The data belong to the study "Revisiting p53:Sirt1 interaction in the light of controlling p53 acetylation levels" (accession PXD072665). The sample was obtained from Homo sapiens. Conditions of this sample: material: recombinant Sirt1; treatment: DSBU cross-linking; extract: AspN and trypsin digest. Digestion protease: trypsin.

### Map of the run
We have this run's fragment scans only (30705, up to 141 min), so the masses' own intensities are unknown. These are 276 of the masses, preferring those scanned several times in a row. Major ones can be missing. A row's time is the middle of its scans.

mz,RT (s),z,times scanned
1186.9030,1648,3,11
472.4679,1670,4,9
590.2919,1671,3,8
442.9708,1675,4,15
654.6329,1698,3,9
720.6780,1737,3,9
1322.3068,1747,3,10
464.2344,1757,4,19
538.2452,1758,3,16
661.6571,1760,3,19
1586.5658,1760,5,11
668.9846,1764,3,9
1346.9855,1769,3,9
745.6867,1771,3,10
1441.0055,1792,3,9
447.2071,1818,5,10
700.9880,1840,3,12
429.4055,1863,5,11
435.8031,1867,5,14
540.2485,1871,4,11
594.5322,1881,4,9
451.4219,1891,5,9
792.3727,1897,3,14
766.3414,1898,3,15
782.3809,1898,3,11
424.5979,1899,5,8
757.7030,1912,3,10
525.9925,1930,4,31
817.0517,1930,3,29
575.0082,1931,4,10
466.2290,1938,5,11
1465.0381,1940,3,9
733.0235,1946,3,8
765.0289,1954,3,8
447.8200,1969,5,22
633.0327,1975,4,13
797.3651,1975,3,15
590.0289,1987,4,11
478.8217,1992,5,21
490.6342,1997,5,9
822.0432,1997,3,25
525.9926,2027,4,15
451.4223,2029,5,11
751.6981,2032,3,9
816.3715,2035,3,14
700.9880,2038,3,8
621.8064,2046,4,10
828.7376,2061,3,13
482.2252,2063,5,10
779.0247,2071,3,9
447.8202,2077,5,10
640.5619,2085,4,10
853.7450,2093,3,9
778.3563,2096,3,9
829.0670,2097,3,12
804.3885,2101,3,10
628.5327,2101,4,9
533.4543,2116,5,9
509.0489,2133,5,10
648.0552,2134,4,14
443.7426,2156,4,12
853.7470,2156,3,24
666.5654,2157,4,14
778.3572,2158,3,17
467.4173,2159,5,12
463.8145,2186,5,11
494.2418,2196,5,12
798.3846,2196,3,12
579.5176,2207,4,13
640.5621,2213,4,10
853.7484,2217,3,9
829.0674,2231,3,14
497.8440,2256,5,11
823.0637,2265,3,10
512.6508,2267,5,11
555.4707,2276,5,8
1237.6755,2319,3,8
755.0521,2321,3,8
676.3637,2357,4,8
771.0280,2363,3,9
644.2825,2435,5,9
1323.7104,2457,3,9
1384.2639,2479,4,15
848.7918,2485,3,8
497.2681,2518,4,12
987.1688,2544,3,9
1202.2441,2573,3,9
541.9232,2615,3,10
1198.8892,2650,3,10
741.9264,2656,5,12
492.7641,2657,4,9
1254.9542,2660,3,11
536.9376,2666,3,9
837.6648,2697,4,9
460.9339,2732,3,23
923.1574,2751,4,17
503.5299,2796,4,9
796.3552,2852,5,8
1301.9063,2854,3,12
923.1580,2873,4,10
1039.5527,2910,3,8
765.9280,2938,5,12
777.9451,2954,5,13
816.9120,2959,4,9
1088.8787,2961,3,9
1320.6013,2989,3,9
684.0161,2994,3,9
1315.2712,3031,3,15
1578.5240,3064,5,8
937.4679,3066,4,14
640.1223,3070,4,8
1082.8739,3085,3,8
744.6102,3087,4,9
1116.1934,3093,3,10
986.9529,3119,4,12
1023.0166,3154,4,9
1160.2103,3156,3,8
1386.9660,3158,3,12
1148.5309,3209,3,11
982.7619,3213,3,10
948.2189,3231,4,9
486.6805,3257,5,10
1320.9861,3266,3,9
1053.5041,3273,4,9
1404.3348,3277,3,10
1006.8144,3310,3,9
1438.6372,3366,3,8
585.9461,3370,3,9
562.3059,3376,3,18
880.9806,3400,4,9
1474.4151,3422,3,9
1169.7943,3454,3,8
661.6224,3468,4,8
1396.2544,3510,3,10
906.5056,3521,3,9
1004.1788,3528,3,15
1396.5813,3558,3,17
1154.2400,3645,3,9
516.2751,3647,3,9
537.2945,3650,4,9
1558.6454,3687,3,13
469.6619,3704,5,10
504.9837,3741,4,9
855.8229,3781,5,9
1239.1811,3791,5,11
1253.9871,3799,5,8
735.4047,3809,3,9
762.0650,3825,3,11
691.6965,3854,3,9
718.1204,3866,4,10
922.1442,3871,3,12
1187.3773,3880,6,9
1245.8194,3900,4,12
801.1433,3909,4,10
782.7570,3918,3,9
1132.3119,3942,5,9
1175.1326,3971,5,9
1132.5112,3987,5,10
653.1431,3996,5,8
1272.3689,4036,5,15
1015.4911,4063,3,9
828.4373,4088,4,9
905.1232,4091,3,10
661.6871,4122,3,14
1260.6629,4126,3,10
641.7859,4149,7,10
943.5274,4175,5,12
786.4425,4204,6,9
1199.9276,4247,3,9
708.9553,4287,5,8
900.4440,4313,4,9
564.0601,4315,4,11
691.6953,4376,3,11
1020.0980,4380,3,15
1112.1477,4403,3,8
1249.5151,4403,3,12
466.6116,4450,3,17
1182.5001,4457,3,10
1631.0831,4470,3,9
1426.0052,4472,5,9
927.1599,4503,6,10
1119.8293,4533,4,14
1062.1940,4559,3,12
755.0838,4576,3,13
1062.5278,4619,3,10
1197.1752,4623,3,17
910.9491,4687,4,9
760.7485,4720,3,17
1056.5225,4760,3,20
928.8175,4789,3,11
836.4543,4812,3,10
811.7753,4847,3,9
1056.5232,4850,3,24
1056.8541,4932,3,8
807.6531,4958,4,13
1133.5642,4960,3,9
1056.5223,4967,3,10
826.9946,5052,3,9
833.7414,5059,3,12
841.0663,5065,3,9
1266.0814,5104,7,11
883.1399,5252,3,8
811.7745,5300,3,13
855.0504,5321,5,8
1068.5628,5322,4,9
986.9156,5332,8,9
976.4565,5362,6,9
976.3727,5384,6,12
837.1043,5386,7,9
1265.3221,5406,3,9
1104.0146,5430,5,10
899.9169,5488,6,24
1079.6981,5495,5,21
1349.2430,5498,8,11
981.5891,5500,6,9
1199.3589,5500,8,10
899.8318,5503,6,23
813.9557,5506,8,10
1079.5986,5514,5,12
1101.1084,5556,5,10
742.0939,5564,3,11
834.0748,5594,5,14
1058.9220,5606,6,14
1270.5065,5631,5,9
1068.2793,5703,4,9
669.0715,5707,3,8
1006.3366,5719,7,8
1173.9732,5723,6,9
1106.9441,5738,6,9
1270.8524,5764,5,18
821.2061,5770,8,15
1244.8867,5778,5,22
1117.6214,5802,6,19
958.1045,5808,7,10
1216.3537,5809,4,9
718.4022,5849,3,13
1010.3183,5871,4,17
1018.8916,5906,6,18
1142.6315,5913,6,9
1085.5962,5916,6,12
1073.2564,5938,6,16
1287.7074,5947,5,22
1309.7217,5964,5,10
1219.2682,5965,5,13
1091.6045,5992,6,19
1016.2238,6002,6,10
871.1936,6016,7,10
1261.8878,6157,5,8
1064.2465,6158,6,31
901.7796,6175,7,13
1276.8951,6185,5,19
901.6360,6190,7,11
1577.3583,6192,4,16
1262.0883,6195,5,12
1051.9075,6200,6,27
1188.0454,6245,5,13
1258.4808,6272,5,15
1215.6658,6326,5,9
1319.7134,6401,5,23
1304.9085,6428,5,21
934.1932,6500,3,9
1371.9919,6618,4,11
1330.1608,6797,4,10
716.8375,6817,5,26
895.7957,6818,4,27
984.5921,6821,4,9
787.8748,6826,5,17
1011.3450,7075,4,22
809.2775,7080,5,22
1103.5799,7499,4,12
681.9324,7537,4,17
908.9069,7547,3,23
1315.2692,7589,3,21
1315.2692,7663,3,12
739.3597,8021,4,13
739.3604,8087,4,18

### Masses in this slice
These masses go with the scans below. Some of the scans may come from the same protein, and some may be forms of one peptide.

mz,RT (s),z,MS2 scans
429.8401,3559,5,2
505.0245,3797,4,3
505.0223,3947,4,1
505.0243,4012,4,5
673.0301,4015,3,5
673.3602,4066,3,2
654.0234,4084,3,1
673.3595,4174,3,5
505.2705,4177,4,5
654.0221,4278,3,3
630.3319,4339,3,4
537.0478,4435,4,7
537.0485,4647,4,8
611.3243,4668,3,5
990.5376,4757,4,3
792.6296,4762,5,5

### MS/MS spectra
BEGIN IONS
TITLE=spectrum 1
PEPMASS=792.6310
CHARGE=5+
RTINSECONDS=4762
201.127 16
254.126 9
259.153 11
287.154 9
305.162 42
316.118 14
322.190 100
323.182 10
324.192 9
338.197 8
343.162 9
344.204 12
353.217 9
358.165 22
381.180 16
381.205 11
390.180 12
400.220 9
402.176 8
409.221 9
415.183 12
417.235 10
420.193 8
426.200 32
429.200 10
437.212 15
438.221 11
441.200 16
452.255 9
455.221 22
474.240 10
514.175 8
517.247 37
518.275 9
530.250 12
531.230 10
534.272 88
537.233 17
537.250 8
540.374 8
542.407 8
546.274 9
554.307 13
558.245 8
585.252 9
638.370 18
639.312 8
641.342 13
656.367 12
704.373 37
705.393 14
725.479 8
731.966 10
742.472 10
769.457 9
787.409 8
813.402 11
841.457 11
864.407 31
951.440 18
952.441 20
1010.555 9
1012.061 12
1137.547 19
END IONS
Assignment: DINTIEDAVKLLQEC(+57.02)KKIIVLTGAGVSVSC(+57.02)GIPDFR
ID confidence: weak, 60%
Protein: NAD-dependent protein deacetylase sirtuin-1 (SIRT1, Q96EB6), if the peptide is right
Peaks accounted for: 201.127 -> a2 | 305.162 -> y2-NH3 | 316.118 -> internal EDA | 322.190 -> y2 | 343.162 -> b3 | 358.165 -> internal IED | 415.183 -> internal EDAV | 420.193 -> y3-NH3 | 426.200 -> b4-H2O | 429.200 -> internal IEDA | 437.212 -> y3 | 517.247 -> y4-NH3 | 531.230 -> internal LQEC(+57.02) | 534.272 -> y4 | 546.274 -> internal EC(+57.02)KK | 704.373 -> y6 | 864.407 -> y7 | 951.440 -> y8 | 952.441 -> y8 13C | 1137.547 -> y10

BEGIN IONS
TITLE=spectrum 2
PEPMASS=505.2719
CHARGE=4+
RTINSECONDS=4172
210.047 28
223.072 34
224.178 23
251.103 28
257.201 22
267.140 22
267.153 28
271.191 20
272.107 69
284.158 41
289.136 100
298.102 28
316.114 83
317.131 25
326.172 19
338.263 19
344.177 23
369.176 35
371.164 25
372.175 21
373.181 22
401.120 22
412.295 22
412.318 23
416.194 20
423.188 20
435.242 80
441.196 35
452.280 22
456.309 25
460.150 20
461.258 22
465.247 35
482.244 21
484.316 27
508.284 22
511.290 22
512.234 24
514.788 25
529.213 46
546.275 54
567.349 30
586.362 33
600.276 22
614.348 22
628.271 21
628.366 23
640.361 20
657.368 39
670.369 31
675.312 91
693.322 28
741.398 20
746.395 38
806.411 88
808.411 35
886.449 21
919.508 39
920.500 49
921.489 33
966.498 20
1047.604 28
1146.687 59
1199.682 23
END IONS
Assignment: DINTIEDAVKLLQ(+0.98)EC(+57.02)KK
ID confidence: moderate, 80%
Protein: NAD-dependent protein deacetylase sirtuin-1 (SIRT1, Q96EB6), if the peptide is right
Peaks accounted for: 257.201 -> y2-H2O | 316.114 -> internal EDA | 412.295 -> internal AVKL | 435.242 -> y3 | 484.316 -> internal KLLQ(+0.98) | 546.275 -> y4-H2O | 675.312 -> y5-H2O | 693.322 -> y5 | 806.411 -> y6 | 919.508 -> y7 | 1047.604 -> y8 | 1146.687 -> y9 | 1199.682 -> y10-H2O

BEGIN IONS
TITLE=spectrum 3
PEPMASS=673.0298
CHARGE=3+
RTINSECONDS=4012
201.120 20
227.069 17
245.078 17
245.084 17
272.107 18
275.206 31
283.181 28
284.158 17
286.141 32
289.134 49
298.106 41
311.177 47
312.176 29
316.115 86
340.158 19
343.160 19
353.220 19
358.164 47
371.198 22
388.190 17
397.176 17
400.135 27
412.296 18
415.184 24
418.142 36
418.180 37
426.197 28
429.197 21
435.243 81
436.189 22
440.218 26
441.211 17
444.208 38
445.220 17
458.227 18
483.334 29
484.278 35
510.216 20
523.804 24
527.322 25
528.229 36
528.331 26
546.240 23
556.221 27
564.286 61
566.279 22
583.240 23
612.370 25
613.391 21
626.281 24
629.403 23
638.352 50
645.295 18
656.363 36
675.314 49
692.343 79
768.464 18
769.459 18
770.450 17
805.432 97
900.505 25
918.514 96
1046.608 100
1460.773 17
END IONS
Assignment: DINTIEDAVKLLQEC(+57.02)KK
ID confidence: very strong, 99%
Protein: NAD-dependent protein deacetylase sirtuin-1 (SIRT1, Q96EB6)
Peaks accounted for: 201.120 -> a2 | 275.206 -> y2 | 286.141 -> internal DAV | 298.106 -> internal EDA-H2O | 316.115 -> internal EDA | 343.160 -> b3 | 358.164 -> internal IED | 412.296 -> internal AVKL | 415.184 -> internal EDAV | 418.142 -> internal QEC(+57.02) | 418.180 -> internal EC(+57.02)K | 426.197 -> b4-H2O | 429.197 -> internal IEDA | 435.243 -> y3 | 444.208 -> b4 | 458.227 -> internal NTIE | 483.334 -> internal KLLQ | 484.278 -> internal LLQE | 523.804 -> y8^2 | 546.240 -> internal QEC(+57.02)K | 564.286 -> y4 | 675.314 -> y5-NH3 | 692.343 -> y5 | 805.432 -> y6 | 900.505 -> y7-H2O | 918.514 -> y7 | 1046.608 -> y8 | 1460.773 -> y12

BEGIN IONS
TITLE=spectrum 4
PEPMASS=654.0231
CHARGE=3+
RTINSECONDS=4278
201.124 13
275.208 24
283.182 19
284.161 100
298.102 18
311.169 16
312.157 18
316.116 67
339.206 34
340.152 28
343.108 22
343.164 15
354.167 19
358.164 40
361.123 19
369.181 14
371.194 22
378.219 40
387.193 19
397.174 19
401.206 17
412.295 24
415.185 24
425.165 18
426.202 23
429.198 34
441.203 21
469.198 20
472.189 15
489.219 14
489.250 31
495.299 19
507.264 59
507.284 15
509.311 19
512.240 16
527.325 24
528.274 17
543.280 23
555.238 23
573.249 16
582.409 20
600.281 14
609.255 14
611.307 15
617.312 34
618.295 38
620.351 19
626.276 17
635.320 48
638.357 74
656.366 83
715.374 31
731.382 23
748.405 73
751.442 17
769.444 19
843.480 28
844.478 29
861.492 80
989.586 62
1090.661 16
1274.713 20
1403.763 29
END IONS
Against scan 3, this peptide measures about 57.02 Da lighter. Shared peaks include that scan's b3 and y2. Moved by the same mass: scan 3's y3 to 378.219, y4 to 507.264, y5 to 635.320, y6 to 748.405, y7 to 861.492.
Assignment: DINTIEDAVKLLQECKK
ID confidence: very strong, 99%
Protein: NAD-dependent protein deacetylase sirtuin-1 (SIRT1, Q96EB6)
Peaks accounted for: 201.124 -> a2 | 275.208 -> y2 | 298.102 -> internal EDA-H2O | 316.116 -> internal EDA | 340.152 -> internal IED-H2O | 343.164 -> b3 | 358.164 -> internal IED | 371.194 -> internal LQE | 378.219 -> y3 | 412.295 -> internal AVKL | 415.185 -> internal EDAV | 426.202 -> b4-H2O | 429.198 -> internal IEDA | 489.250 -> y4-H2O | 495.299 -> y8^2 | 507.264 -> y4 | 617.312 -> y5-H2O | 618.295 -> y5-NH3 | 635.320 -> y5 | 731.382 -> y6-NH3 | 748.405 -> y6 | 843.480 -> y7-H2O | 844.478 -> y7-H2O 13C | 861.492 -> y7 | 989.586 -> y8 | 1274.713 -> y11 | 1403.763 -> y12

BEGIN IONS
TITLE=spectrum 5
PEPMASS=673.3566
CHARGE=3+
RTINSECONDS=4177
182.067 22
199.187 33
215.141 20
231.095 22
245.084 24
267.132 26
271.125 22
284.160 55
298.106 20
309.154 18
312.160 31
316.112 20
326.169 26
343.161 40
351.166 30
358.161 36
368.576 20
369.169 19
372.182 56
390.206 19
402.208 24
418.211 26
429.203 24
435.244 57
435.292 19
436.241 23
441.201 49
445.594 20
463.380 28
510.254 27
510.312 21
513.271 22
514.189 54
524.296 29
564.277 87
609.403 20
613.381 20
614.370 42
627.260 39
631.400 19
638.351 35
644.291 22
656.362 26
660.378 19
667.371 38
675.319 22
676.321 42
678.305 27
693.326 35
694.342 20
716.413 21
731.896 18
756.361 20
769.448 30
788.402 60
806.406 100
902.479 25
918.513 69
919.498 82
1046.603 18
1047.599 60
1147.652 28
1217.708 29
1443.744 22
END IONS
Compared with scan 3, this peptide measures about 0.98 Da heavier. The peaks in common include that scan's b3, y3 and y4. Shifted by that mass, divided by the ion's charge: that scan's y5 to 693.326, y6 to 806.406, y7 to 919.498, y8 to 1047.599, y8^2 to 524.296.
Assignment: DINTIEDAVKLLQ(+0.98)EC(+57.02)KK
ID confidence: very strong, 99%
Protein: NAD-dependent protein deacetylase sirtuin-1 (SIRT1, Q96EB6)
Peaks accounted for: 343.161 -> b3 | 358.161 -> internal IED | 418.211 -> y3-NH3 | 429.203 -> internal IEDA | 435.244 -> y3 | 524.296 -> y8^2 | 564.277 -> y4 | 675.319 -> y5-H2O | 693.326 -> y5 | 788.402 -> y6-H2O | 806.406 -> y6 | 902.479 -> y7-NH3 | 919.498 -> y7 | 1047.599 -> y8 | 1217.708 -> y10 | 1443.744 -> y12-H2O

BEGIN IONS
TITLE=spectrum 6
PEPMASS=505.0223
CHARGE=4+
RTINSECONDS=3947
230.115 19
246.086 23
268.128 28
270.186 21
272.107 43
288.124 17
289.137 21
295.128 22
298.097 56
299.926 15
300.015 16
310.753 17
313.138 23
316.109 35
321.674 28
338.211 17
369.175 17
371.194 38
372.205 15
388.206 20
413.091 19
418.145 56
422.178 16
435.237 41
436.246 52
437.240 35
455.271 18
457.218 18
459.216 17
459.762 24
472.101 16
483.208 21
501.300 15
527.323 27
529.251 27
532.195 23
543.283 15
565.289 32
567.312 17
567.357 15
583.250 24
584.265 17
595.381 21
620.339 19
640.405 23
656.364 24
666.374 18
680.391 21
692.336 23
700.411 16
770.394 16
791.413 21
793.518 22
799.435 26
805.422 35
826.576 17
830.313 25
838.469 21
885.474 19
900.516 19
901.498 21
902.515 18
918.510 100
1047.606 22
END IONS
The same neutral mass as scan 3, at another charge. Shared peaks include scan 3's y3, y5, y6 and y7.
Assignment: DINTIEDAVKLLQEC(+57.02)KK
ID confidence: strong, 90%
Protein: NAD-dependent protein deacetylase sirtuin-1 (SIRT1, Q96EB6)
Peaks accounted for: 435.237 -> y3 | 459.762 -> y7^2 | 666.374 -> y11^2 | 692.336 -> y5 | 805.422 -> y6 | 901.498 -> y7-NH3 | 918.510 -> y7

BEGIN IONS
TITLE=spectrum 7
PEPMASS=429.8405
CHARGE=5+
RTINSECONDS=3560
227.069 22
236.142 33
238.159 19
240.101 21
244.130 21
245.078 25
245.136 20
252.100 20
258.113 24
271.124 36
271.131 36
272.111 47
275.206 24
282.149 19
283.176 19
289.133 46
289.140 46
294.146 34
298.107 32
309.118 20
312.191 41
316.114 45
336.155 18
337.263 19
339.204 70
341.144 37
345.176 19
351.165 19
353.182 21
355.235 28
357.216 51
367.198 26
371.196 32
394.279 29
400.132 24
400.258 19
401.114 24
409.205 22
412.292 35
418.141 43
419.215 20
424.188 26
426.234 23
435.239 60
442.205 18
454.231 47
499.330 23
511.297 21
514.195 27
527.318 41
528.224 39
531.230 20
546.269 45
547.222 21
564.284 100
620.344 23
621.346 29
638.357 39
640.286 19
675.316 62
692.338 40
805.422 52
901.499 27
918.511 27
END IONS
Against scan 3, the neutral mass is about 128.10 Da heavier. Shared peaks include scan 3's y2, y3, y4, y5, y6 and y7.
Assignment: KDINTIEDAVKLLQEC(+57.02)KK
ID confidence: strong, 90%
Protein: NAD-dependent protein deacetylase sirtuin-1 (SIRT1, Q96EB6)
Peaks accounted for: 244.130 -> b2 | 275.206 -> y2 | 316.114 -> internal EDA | 339.204 -> b3-H2O | 353.182 -> internal LQE-H2O | 355.235 -> internal LLQ | 357.216 -> b3 | 371.196 -> internal LQE | 400.132 -> internal QEC(+57.02)-H2O | 412.292 -> internal AVKL | 418.141 -> internal QEC(+57.02) | 426.234 -> prec-H2O^5 | 435.239 -> y3 | 454.231 -> b4-NH3 | 546.269 -> y4-H2O | 564.284 -> y4 | 675.316 -> y5-NH3 | 692.338 -> y5 | 805.422 -> y6 | 901.499 -> y7-NH3 | 918.511 -> y7

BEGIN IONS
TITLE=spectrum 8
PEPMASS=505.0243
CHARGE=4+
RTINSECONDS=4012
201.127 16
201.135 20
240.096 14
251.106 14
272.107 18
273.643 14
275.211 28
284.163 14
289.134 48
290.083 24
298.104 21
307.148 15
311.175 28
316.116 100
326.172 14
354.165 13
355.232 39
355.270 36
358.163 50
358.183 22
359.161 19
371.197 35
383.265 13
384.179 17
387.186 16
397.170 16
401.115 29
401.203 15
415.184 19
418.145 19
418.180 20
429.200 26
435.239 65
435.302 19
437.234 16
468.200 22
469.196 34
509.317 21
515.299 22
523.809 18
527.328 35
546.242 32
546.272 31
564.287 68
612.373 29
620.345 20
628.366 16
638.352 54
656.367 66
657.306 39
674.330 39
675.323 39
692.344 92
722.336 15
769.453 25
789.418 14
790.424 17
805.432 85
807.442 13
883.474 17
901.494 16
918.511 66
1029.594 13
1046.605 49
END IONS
Same neutral mass as scan 3, at another charge and at about the same time. Recurring here: that scan's y2, y3, y4, y5, y6, y7, y8 and y8^2.
Assignment: DINTIEDAVKLLQEC(+57.02)KK
ID confidence: strong, 90%
Protein: NAD-dependent protein deacetylase sirtuin-1 (SIRT1, Q96EB6)
Peaks accounted for: 201.127 -> a2 | 273.643 -> y4-H2O^2 | 275.211 -> y2 | 298.104 -> internal EDA-H2O | 316.116 -> internal EDA | 355.270 -> internal KLL | 358.163 -> internal IED | 371.197 -> internal LQE | 415.184 -> internal EDAV | 418.145 -> internal QEC(+57.02) | 418.180 -> internal EC(+57.02)K | 429.200 -> internal IEDA | 435.239 -> y3 | 515.299 -> y8-NH3^2 | 523.809 -> y8^2 | 546.242 -> internal QEC(+57.02)K | 546.272 -> y4-H2O | 564.287 -> y4 | 674.330 -> y5-H2O | 675.323 -> y5-NH3 | 692.344 -> y5 | 805.432 -> y6 | 901.494 -> y7-NH3 | 918.511 -> y7 | 1029.594 -> y8-NH3 | 1046.605 -> y8

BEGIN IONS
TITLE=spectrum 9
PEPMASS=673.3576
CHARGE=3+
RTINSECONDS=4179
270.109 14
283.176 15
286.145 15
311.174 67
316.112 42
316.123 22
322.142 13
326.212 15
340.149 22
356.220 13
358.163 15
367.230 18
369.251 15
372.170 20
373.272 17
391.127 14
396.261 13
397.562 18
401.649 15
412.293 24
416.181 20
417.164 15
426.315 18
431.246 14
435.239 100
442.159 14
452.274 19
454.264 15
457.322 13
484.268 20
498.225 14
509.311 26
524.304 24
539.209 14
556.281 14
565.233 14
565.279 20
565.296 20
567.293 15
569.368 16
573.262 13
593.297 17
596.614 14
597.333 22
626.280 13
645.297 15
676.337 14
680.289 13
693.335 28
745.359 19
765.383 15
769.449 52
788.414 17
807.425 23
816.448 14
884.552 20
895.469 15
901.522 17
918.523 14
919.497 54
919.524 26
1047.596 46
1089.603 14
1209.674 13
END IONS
Assignment: DINTIEDAVKLLQ(+0.98)EC(+57.02)KK
ID confidence: very weak, 30%
Protein: NAD-dependent protein deacetylase sirtuin-1 (SIRT1, Q96EB6), if the peptide is right
Peaks accounted for: 435.239 -> y3 | 524.304 -> y8^2 | 693.335 -> y5 | 788.414 -> y6-H2O | 895.469 -> y15^2 | 919.497 -> y7 | 1047.596 -> y8

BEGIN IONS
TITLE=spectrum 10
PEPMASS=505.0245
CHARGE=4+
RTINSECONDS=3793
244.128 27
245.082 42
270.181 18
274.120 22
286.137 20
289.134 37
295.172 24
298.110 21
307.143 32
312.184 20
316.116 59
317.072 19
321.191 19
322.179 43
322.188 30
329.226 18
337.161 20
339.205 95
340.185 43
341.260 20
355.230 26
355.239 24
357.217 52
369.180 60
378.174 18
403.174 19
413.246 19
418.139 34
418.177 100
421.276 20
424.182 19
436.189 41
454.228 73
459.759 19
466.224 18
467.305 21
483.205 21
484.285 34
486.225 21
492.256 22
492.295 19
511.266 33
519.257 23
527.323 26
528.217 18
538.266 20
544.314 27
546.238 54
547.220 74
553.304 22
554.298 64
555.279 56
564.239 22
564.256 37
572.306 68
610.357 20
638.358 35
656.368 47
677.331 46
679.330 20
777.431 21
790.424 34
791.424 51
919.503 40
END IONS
Compared with scan 7, this peptide measures about 128.10 Da lighter. Recurring here: that scan's b2 and b3. Moved by the same mass: that scan's y3 to 307.143 (y2 here), y4 to 436.189 (y3 here), y5 to 564.239 (y4 here), y6 to 677.331 (y5 here), y7 to 790.424 (y6 here).
Assignment: KDINTIEDAVKLLQEC(+57.02)K
ID confidence: very strong, 99%
Protein: NAD-dependent protein deacetylase sirtuin-1 (SIRT1, Q96EB6)
Peaks accounted for: 244.128 -> b2 | 289.134 -> y2-H2O | 307.143 -> y2 | 316.116 -> internal EDA | 339.205 -> b3-H2O | 340.185 -> b3-NH3 | 357.217 -> b3 | 418.139 -> internal QEC(+57.02) | 418.177 -> y3-H2O | 436.189 -> y3 | 454.228 -> b4-NH3 | 459.759 -> y7^2 | 544.314 -> a5 | 546.238 -> y4-H2O | 547.220 -> y4-NH3 | 554.298 -> y14^3 | 555.279 -> b5-NH3 | 564.239 -> y4 | 572.306 -> b5 | 677.331 -> y5 | 790.424 -> y6

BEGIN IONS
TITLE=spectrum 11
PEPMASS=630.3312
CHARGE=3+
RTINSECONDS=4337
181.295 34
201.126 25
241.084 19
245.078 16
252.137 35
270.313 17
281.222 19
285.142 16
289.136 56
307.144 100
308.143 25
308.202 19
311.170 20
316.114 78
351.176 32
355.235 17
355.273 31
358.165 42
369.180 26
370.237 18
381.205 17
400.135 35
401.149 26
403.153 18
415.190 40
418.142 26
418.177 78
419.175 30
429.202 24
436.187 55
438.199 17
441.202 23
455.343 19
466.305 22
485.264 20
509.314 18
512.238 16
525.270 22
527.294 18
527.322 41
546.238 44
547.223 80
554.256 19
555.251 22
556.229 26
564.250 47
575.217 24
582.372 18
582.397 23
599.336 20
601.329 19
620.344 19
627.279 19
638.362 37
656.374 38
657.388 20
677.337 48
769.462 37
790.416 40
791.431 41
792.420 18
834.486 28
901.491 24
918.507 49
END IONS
Relative to scan 4, the neutral mass is about 71.08 Da lighter. Moved by the same mass: that scan's y3 to 307.144 (y2 here), y4 to 436.187 (y3 here), y5 to 564.250 (y4 here), y6 to 677.337 (y5 here), y7 to 790.416 (y6 here).
Assignment: DINTIEDAVKLLQEC(+57.02)K
ID confidence: strong, 90%
Protein: NAD-dependent protein deacetylase sirtuin-1 (SIRT1, Q96EB6)
Peaks accounted for: 201.126 -> a2 | 289.136 -> y2-H2O | 307.144 -> y2 | 316.114 -> internal EDA | 355.235 -> internal LLQ | 355.273 -> internal KLL | 358.165 -> internal IED | 418.142 -> internal QEC(+57.02) | 418.177 -> y3-H2O | 429.202 -> internal IEDA | 436.187 -> y3 | 546.238 -> y4-H2O | 547.223 -> y4-NH3 | 564.250 -> y4 | 677.337 -> y5 | 790.416 -> y6 | 901.491 -> y7-NH3 | 918.507 -> y7

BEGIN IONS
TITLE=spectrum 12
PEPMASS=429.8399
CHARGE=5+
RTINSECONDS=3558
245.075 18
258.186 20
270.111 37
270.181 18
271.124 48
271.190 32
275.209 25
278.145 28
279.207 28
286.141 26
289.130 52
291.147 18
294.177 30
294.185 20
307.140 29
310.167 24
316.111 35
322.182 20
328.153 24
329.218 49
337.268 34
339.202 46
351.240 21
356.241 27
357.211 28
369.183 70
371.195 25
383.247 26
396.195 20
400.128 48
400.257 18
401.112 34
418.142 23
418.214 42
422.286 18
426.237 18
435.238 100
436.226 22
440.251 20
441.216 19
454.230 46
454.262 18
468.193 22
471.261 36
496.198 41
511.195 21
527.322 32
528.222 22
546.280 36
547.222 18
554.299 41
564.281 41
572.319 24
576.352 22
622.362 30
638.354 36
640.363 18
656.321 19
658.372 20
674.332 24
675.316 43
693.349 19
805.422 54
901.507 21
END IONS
Same precursor as scan 7 and at about the same time. Shared peaks include scan 7's b3, y2, y3, y4 and y6.
Assignment: KDINTIEDAVKLLQEC(+57.02)KK
ID confidence: strong, 90%
Protein: NAD-dependent protein deacetylase sirtuin-1 (SIRT1, Q96EB6)
Peaks accounted for: 275.209 -> y2 | 278.145 -> b5-NH3^2 | 286.141 -> internal DAV | 316.111 -> internal EDA | 329.218 -> a3 | 339.202 -> b3-H2O | 357.211 -> b3 | 371.195 -> internal LQE | 418.214 -> y3-NH3 | 426.237 -> prec-H2O^5 | 435.238 -> y3 | 454.230 -> b4-NH3 | 471.261 -> b4 | 546.280 -> y4-H2O | 554.299 -> b5-H2O | 564.281 -> y4 | 674.332 -> y5-H2O | 675.316 -> y5-NH3 | 805.422 -> y6

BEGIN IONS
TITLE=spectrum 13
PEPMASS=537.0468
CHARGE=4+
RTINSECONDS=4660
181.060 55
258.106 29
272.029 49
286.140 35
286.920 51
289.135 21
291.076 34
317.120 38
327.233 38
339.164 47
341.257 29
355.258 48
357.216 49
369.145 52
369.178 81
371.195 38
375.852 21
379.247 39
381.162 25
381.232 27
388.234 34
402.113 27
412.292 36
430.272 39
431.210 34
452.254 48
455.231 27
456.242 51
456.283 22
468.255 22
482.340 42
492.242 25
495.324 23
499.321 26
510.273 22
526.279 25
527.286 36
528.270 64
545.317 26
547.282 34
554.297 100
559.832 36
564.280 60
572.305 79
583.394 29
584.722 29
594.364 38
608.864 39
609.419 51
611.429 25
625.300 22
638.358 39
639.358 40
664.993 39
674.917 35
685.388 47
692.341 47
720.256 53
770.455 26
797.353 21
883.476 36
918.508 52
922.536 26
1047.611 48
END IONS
Same neutral mass as scan 7, at another charge, but 18 min later. Shared peaks include that scan's b3, y4, y5 and y7.
Assignment: KDINTIEDAVKLLQEC(+57.02)KK
ID confidence: strong, 90%
Protein: NAD-dependent protein deacetylase sirtuin-1 (SIRT1, Q96EB6)
Peaks accounted for: 286.140 -> internal DAV | 341.257 -> internal VKL | 357.216 -> b3 | 371.195 -> internal LQE | 412.292 -> internal AVKL | 492.242 -> b9-NH3^2 | 554.297 -> b5-H2O | 564.280 -> y4 | 572.305 -> b5 | 608.864 -> y10^2 | 685.388 -> b6 | 692.341 -> y5 | 918.508 -> y7

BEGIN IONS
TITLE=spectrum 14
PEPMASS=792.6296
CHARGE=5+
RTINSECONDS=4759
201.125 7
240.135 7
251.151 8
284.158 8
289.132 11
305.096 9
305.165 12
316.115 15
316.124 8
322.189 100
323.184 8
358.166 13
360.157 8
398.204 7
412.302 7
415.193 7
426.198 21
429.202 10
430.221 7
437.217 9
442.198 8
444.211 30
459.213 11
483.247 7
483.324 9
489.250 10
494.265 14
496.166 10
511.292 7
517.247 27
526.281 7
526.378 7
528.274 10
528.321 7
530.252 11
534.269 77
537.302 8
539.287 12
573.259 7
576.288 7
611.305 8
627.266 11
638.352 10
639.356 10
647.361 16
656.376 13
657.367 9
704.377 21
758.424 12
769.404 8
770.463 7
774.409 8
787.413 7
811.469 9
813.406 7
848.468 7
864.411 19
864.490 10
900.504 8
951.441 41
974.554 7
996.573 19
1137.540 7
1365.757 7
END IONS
Assignment: DINTIEDAVKLLQEC(+57.02)KKIIVLTGAGVSVSC(+57.02)GIPDFR
ID confidence: strong, 90%
Protein: NAD-dependent protein deacetylase sirtuin-1 (SIRT1, Q96EB6)
Peaks accounted for: 201.125 -> a2 | 305.165 -> y2-NH3 | 316.115 -> internal EDA | 322.189 -> y2 | 360.157 -> internal PDF | 426.198 -> b4-H2O | 429.202 -> internal IEDA | 437.217 -> y3 | 444.211 -> b4 | 459.213 -> internal TIED | 517.247 -> y4-NH3 | 534.269 -> y4 | 539.287 -> b5-H2O | 647.361 -> y5 | 704.377 -> y6 | 864.411 -> y7 | 951.441 -> y8 | 1137.540 -> y10

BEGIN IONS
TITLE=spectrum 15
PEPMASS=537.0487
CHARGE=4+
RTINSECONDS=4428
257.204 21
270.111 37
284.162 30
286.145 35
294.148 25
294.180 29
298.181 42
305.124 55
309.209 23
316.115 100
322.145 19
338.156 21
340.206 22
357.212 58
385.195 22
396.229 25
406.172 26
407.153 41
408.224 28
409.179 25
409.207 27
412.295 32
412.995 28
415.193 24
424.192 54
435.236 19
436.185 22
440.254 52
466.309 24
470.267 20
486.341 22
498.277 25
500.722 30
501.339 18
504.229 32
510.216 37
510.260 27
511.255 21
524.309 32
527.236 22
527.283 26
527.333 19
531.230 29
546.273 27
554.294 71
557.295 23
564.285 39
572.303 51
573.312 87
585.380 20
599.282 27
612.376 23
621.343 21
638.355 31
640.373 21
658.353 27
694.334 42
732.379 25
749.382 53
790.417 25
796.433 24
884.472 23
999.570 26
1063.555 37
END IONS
Same neutral mass as scan 7, at another charge, but 14 min later. Shared peaks include scan 7's b3, y3 and y4.
Assignment: KDINTIEDAVKLLQEC(+57.02)KK
ID confidence: weak, 60%
Protein: NAD-dependent protein deacetylase sirtuin-1 (SIRT1, Q96EB6), if the peptide is right
Peaks accounted for: 338.156 -> y5-NH3^2 | 357.212 -> b3 | 435.236 -> y3 | 546.273 -> y4-H2O | 554.294 -> b5-H2O | 564.285 -> y4 | 572.303 -> b5 | 796.433 -> b7-H2O

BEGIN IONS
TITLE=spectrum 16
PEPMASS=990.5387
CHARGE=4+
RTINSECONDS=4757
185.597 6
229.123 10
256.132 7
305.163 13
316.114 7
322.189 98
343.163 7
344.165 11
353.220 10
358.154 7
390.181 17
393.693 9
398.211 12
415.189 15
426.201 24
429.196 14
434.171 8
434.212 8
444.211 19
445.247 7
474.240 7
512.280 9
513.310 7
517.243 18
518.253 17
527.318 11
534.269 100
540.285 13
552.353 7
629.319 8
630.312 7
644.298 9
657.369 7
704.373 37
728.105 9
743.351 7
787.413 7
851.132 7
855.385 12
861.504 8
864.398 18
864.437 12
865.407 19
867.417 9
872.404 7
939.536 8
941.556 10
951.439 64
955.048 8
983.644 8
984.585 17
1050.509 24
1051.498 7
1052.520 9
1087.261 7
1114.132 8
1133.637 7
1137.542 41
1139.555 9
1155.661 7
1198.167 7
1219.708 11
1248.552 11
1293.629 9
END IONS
The same neutral mass as scan 14, at another charge and at about the same time. Shared peaks include that scan's b4, y2, y4, y6, y8 and y10.
Assignment: DINTIEDAVKLLQEC(+57.02)KKIIVLTGAGVSVSC(+57.02)GIPDFR
ID confidence: strong, 90%
Protein: NAD-dependent protein deacetylase sirtuin-1 (SIRT1, Q96EB6)
Peaks accounted for: 305.163 -> y2-NH3 | 316.114 -> internal EDA | 322.189 -> y2 | 343.163 -> b3 | 426.201 -> b4-H2O | 434.171 -> internal SVSC(+57.02) | 444.211 -> b4 | 517.243 -> y4-NH3 | 534.269 -> y4 | 704.373 -> y6 | 872.404 -> b8 | 951.439 -> y8 | 1050.509 -> y9 | 1137.542 -> y10 | 1293.629 -> y12

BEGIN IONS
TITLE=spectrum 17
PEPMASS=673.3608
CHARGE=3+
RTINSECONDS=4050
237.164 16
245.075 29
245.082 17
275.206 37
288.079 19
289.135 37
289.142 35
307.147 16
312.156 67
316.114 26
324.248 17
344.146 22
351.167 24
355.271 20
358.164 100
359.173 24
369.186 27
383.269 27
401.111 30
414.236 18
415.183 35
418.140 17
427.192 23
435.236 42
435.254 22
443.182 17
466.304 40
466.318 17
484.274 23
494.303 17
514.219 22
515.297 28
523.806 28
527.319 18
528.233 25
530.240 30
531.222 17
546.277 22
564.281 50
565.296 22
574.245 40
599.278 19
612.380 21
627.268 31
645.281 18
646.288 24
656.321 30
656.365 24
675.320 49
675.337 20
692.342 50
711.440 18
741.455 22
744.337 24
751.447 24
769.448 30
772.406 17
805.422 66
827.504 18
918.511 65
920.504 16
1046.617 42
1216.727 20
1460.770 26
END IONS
Against scan 8, this peptide measures about 0.99 Da heavier. Recurring here: scan 8's y2, y3, y4, y5, y6, y7, y8 and y8^2.
Assignment: DIN(+0.98)TIEDAVKLLQEC(+57.02)KK
ID confidence: strong, 90%
Protein: NAD-dependent protein deacetylase sirtuin-1 (SIRT1, Q96EB6)
Peaks accounted for: 275.206 -> y2 | 316.114 -> internal EDA | 344.146 -> b3 | 355.271 -> internal KLL | 358.164 -> internal IED | 414.236 -> internal DAVK | 415.183 -> internal EDAV | 418.140 -> internal QEC(+57.02) | 435.236 -> y3 | 484.274 -> internal LLQE | 515.297 -> y8-NH3^2 | 523.806 -> y8^2 | 531.222 -> internal LQEC(+57.02) | 546.277 -> y4-H2O | 564.281 -> y4 | 675.320 -> y5-NH3 | 692.342 -> y5 | 805.422 -> y6 | 918.511 -> y7 | 1046.617 -> y8 | 1216.727 -> y10 | 1460.770 -> y12

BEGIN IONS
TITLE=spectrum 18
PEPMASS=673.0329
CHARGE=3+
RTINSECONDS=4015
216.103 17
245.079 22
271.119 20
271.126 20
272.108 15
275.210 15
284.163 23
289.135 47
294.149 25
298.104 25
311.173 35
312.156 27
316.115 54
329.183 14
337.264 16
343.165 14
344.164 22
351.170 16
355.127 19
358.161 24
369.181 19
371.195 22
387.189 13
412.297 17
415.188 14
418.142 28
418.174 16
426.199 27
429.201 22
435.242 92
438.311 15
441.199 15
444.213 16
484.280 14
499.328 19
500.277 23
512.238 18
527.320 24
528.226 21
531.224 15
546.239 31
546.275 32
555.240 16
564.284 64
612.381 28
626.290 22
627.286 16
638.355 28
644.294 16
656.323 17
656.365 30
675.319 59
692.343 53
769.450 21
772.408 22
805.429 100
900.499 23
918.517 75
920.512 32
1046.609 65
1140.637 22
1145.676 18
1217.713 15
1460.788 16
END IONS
The same neutral mass as scan 8, in a different charge state and at about the same time. The peaks in common include that scan's y2, y3, y4, y5, y6, y7 and y8.
Assignment: DINTIEDAVKLLQEC(+57.02)KK
ID confidence: very strong, 99%
Protein: NAD-dependent protein deacetylase sirtuin-1 (SIRT1, Q96EB6)
Peaks accounted for: 275.210 -> y2 | 298.104 -> internal EDA-H2O | 311.173 -> internal INT-H2O | 316.115 -> internal EDA | 329.183 -> internal INT | 343.165 -> b3 | 358.161 -> internal IED | 371.195 -> internal LQE | 412.297 -> internal AVKL | 415.188 -> internal EDAV | 418.142 -> internal QEC(+57.02) | 426.199 -> b4-H2O | 429.201 -> internal IEDA | 435.242 -> y3 | 444.213 -> b4 | 484.280 -> internal LLQE | 531.224 -> internal LQEC(+57.02) | 546.239 -> internal QEC(+57.02)K | 546.275 -> y4-H2O | 564.284 -> y4 | 675.319 -> y5-NH3 | 692.343 -> y5 | 805.429 -> y6 | 900.499 -> y7-H2O | 918.517 -> y7 | 1046.609 -> y8 | 1145.676 -> y9 | 1460.788 -> y12

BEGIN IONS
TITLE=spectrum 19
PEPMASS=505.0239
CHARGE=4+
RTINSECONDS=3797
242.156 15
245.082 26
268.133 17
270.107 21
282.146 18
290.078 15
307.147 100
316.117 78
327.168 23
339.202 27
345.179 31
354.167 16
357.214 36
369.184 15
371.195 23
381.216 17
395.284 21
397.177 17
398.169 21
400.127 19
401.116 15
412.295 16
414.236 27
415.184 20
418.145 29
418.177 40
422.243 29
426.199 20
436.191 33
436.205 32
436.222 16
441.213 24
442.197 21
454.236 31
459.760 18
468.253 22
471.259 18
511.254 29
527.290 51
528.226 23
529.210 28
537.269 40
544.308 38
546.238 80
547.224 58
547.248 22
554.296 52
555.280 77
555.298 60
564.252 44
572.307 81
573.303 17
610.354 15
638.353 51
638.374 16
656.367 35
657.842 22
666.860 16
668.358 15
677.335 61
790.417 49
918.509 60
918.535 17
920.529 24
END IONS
Same precursor as scan 10 and at about the same time. Shared peaks include that scan's b5, y2, y3, y4, y5, y6, y7^2 and y14^3.
Assignment: KDINTIEDAVKLLQEC(+57.02)K
ID confidence: very strong, 99%
Protein: NAD-dependent protein deacetylase sirtuin-1 (SIRT1, Q96EB6)
Peaks accounted for: 307.147 -> y2 | 316.117 -> internal EDA | 339.202 -> b3-H2O | 357.214 -> b3 | 371.195 -> internal LQE | 412.295 -> internal AVKL | 414.236 -> internal DAVK | 415.184 -> internal EDAV | 418.145 -> internal QEC(+57.02) | 418.177 -> y3-H2O | 436.191 -> y3 | 454.236 -> b4-NH3 | 459.760 -> y7^2 | 471.259 -> b4 | 546.238 -> y4-H2O | 547.224 -> y4-NH3 | 554.296 -> y14^3 | 555.280 -> b5-NH3 | 564.252 -> y4 | 572.307 -> b5 | 657.842 -> y11-H2O^2 | 666.860 -> y11^2 | 668.358 -> b6-NH3 | 677.335 -> y5 | 790.417 -> y6 | 918.509 -> y7

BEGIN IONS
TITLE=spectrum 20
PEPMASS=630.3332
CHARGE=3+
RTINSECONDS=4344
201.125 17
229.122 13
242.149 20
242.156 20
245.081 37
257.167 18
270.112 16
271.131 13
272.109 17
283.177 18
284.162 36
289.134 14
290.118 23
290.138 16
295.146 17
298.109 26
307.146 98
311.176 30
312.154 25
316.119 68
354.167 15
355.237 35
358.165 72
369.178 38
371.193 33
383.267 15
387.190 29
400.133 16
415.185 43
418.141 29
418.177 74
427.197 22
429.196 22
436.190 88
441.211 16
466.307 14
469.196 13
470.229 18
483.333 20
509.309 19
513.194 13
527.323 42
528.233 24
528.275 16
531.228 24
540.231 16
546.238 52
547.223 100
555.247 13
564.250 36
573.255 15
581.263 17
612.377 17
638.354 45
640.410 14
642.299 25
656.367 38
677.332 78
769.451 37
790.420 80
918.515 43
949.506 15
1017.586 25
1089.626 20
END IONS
The same precursor as scan 11 and at about the same time. Shared peaks include scan 11's y2, y3, y4, y5, y6 and y7.
Assignment: DINTIEDAVKLLQEC(+57.02)K
ID confidence: strong, 95%
Protein: NAD-dependent protein deacetylase sirtuin-1 (SIRT1, Q96EB6)
Peaks accounted for: 201.125 -> a2 | 229.122 -> b2 | 289.134 -> y2-H2O | 290.118 -> y2-NH3 | 307.146 -> y2 | 316.119 -> internal EDA | 355.237 -> internal LLQ | 358.165 -> internal IED | 371.193 -> internal LQE | 400.133 -> internal QEC(+57.02)-H2O | 415.185 -> internal EDAV | 418.141 -> internal QEC(+57.02) | 418.177 -> y3-H2O | 436.190 -> y3 | 483.333 -> internal KLLQ | 531.228 -> internal LQEC(+57.02) | 546.238 -> y4-H2O | 547.223 -> y4-NH3 | 564.250 -> y4 | 677.332 -> y5 | 790.420 -> y6 | 918.515 -> y7 | 1017.586 -> y8

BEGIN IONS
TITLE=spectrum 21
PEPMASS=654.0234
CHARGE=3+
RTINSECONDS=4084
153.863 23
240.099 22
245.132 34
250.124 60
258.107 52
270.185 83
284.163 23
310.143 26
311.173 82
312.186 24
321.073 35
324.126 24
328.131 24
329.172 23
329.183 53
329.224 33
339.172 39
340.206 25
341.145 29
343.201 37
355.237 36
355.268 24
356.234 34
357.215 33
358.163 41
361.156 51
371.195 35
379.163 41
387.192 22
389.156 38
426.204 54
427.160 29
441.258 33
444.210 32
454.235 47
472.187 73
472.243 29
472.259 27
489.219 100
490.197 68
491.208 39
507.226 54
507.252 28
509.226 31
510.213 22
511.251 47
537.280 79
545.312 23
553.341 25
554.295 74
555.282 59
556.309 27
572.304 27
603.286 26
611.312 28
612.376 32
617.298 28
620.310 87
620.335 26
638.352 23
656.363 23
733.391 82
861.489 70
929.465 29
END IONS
Against scan 19, the neutral mass is about 57.02 Da lighter. Shared peaks include that scan's b3 and b5. Shifted by that mass: that scan's y2 to 250.124, y3 to 379.163, y4 to 507.226, y5 to 620.310, y6 to 733.391.
Assignment: KDINTIEDAVKLLQECK
ID confidence: very strong, 99%
Protein: NAD-dependent protein deacetylase sirtuin-1 (SIRT1, Q96EB6)
Peaks accounted for: 250.124 -> y2 | 311.173 -> internal INT-H2O | 329.183 -> internal INT | 329.224 -> a3 | 343.201 -> b6^2 | 355.237 -> internal LLQ | 357.215 -> b3 | 358.163 -> internal IED | 361.156 -> y3-H2O | 371.195 -> internal LQE | 379.163 -> y3 | 444.210 -> internal DINT | 454.235 -> b4-NH3 | 472.259 -> y8-NH3^2 | 489.219 -> y4-H2O | 490.197 -> y4-NH3 | 507.226 -> y4 | 554.295 -> b5-H2O | 555.282 -> b5-NH3 | 572.304 -> b5 | 603.286 -> y5-NH3 | 620.310 -> y5 | 733.391 -> y6 | 861.489 -> y7 | 929.465 -> b8

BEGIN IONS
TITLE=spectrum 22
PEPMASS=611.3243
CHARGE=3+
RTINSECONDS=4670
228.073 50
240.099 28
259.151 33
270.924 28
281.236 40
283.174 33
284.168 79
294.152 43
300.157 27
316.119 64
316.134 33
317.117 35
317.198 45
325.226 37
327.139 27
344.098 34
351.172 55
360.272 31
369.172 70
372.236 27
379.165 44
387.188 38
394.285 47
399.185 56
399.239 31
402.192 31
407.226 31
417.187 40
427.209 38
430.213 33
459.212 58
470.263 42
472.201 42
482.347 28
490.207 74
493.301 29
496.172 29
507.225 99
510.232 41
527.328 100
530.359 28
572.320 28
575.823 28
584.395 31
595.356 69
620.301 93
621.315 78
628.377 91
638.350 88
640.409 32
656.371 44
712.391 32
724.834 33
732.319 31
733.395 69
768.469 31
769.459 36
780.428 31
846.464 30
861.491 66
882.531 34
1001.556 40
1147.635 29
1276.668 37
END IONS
Against scan 11, the neutral mass is about 57.02 Da lighter. Shifted by that mass: scan 11's y3 to 379.165, y4 to 507.225, y5 to 620.301, y6 to 733.395, y7 to 861.491.
Assignment: DINTIEDAVKLLQECK
ID confidence: strong, 90%
Protein: NAD-dependent protein deacetylase sirtuin-1 (SIRT1, Q96EB6)
Peaks accounted for: 379.165 -> y3 | 507.225 -> y4 | 620.301 -> y5 | 733.395 -> y6 | 861.491 -> y7

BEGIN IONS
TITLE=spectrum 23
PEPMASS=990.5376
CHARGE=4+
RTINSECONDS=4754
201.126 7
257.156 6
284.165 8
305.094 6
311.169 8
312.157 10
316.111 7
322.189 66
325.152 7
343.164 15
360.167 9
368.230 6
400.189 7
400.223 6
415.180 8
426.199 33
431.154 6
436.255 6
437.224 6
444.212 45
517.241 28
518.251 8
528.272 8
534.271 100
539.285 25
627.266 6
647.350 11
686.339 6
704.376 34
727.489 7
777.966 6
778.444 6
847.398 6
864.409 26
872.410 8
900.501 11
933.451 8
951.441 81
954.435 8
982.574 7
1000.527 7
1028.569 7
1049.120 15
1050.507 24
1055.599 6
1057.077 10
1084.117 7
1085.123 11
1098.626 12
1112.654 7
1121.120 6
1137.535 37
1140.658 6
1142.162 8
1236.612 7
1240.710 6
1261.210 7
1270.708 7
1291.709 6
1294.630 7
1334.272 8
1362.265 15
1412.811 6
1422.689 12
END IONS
The same precursor as scan 16 and at about the same time. Recurring here: scan 16's b4, b8, y2, y4, y6, y8, y9 and y10.
Assignment: DINTIEDAVKLLQEC(+57.02)KKIIVLTGAGVSVSC(+57.02)GIPDFR
ID confidence: strong, 90%
Protein: NAD-dependent protein deacetylase sirtuin-1 (SIRT1, Q96EB6)
Peaks accounted for: 201.126 -> a2 | 305.094 -> internal SC(+57.02)G | 322.189 -> y2 | 325.152 -> b3-H2O | 343.164 -> b3 | 426.199 -> b4-H2O | 444.212 -> b4 | 517.241 -> y4-NH3 | 534.271 -> y4 | 539.285 -> b5-H2O | 647.350 -> y5 | 686.339 -> b6 | 704.376 -> y6 | 864.409 -> y7 | 872.410 -> b8 | 951.441 -> y8 | 1050.507 -> y9 | 1137.535 -> y10 | 1236.612 -> y11 | 1261.210 -> b22-NH3^2 | 1362.265 -> b25^2

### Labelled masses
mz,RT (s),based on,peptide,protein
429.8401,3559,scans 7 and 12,KDINTIEDAVKLLQEC(+57.02)KK,SIRT1
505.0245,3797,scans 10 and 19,KDINTIEDAVKLLQEC(+57.02)K,SIRT1
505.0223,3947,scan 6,DINTIEDAVKLLQEC(+57.02)KK,SIRT1
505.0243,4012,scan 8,DINTIEDAVKLLQEC(+57.02)KK,SIRT1
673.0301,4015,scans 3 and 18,DINTIEDAVKLLQEC(+57.02)KK,SIRT1
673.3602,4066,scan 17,DIN(+0.98)TIEDAVKLLQEC(+57.02)KK,SIRT1
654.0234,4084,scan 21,KDINTIEDAVKLLQECK,SIRT1
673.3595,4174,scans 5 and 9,DINTIEDAVKLLQ(+0.98)EC(+57.02)KK,SIRT1
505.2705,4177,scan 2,DINTIEDAVKLLQ(+0.98)EC(+57.02)KK (uncertain),"SIRT1, if the peptide is right"
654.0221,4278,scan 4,DINTIEDAVKLLQECKK,SIRT1
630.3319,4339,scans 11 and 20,DINTIEDAVKLLQEC(+57.02)K,SIRT1
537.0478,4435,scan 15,KDINTIEDAVKLLQEC(+57.02)KK (uncertain),"SIRT1, if the peptide is right"
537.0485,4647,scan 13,KDINTIEDAVKLLQEC(+57.02)KK,SIRT1
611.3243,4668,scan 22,DINTIEDAVKLLQECK,SIRT1
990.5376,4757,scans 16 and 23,DINTIEDAVKLLQEC(+57.02)KKIIVLTGAGVSVSC(+57.02)GIPDFR,SIRT1
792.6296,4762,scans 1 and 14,DINTIEDAVKLLQEC(+57.02)KKIIVLTGAGVSVSC(+57.02)GIPDFR,SIRT1

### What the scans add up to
- Scans 3, 4, 5, 6, 7, 8, 10, 11, 12, 13, 14, 16, 17, 18, 19, 20, 21, 22 and 23: 5 peptides of NAD-dependent protein deacetylase sirtuin-1 (SIRT1, Q96EB6). These scans cover residues 238-274 of its 747 residues. Scans 1, 2, 9 and 15 may belong here too.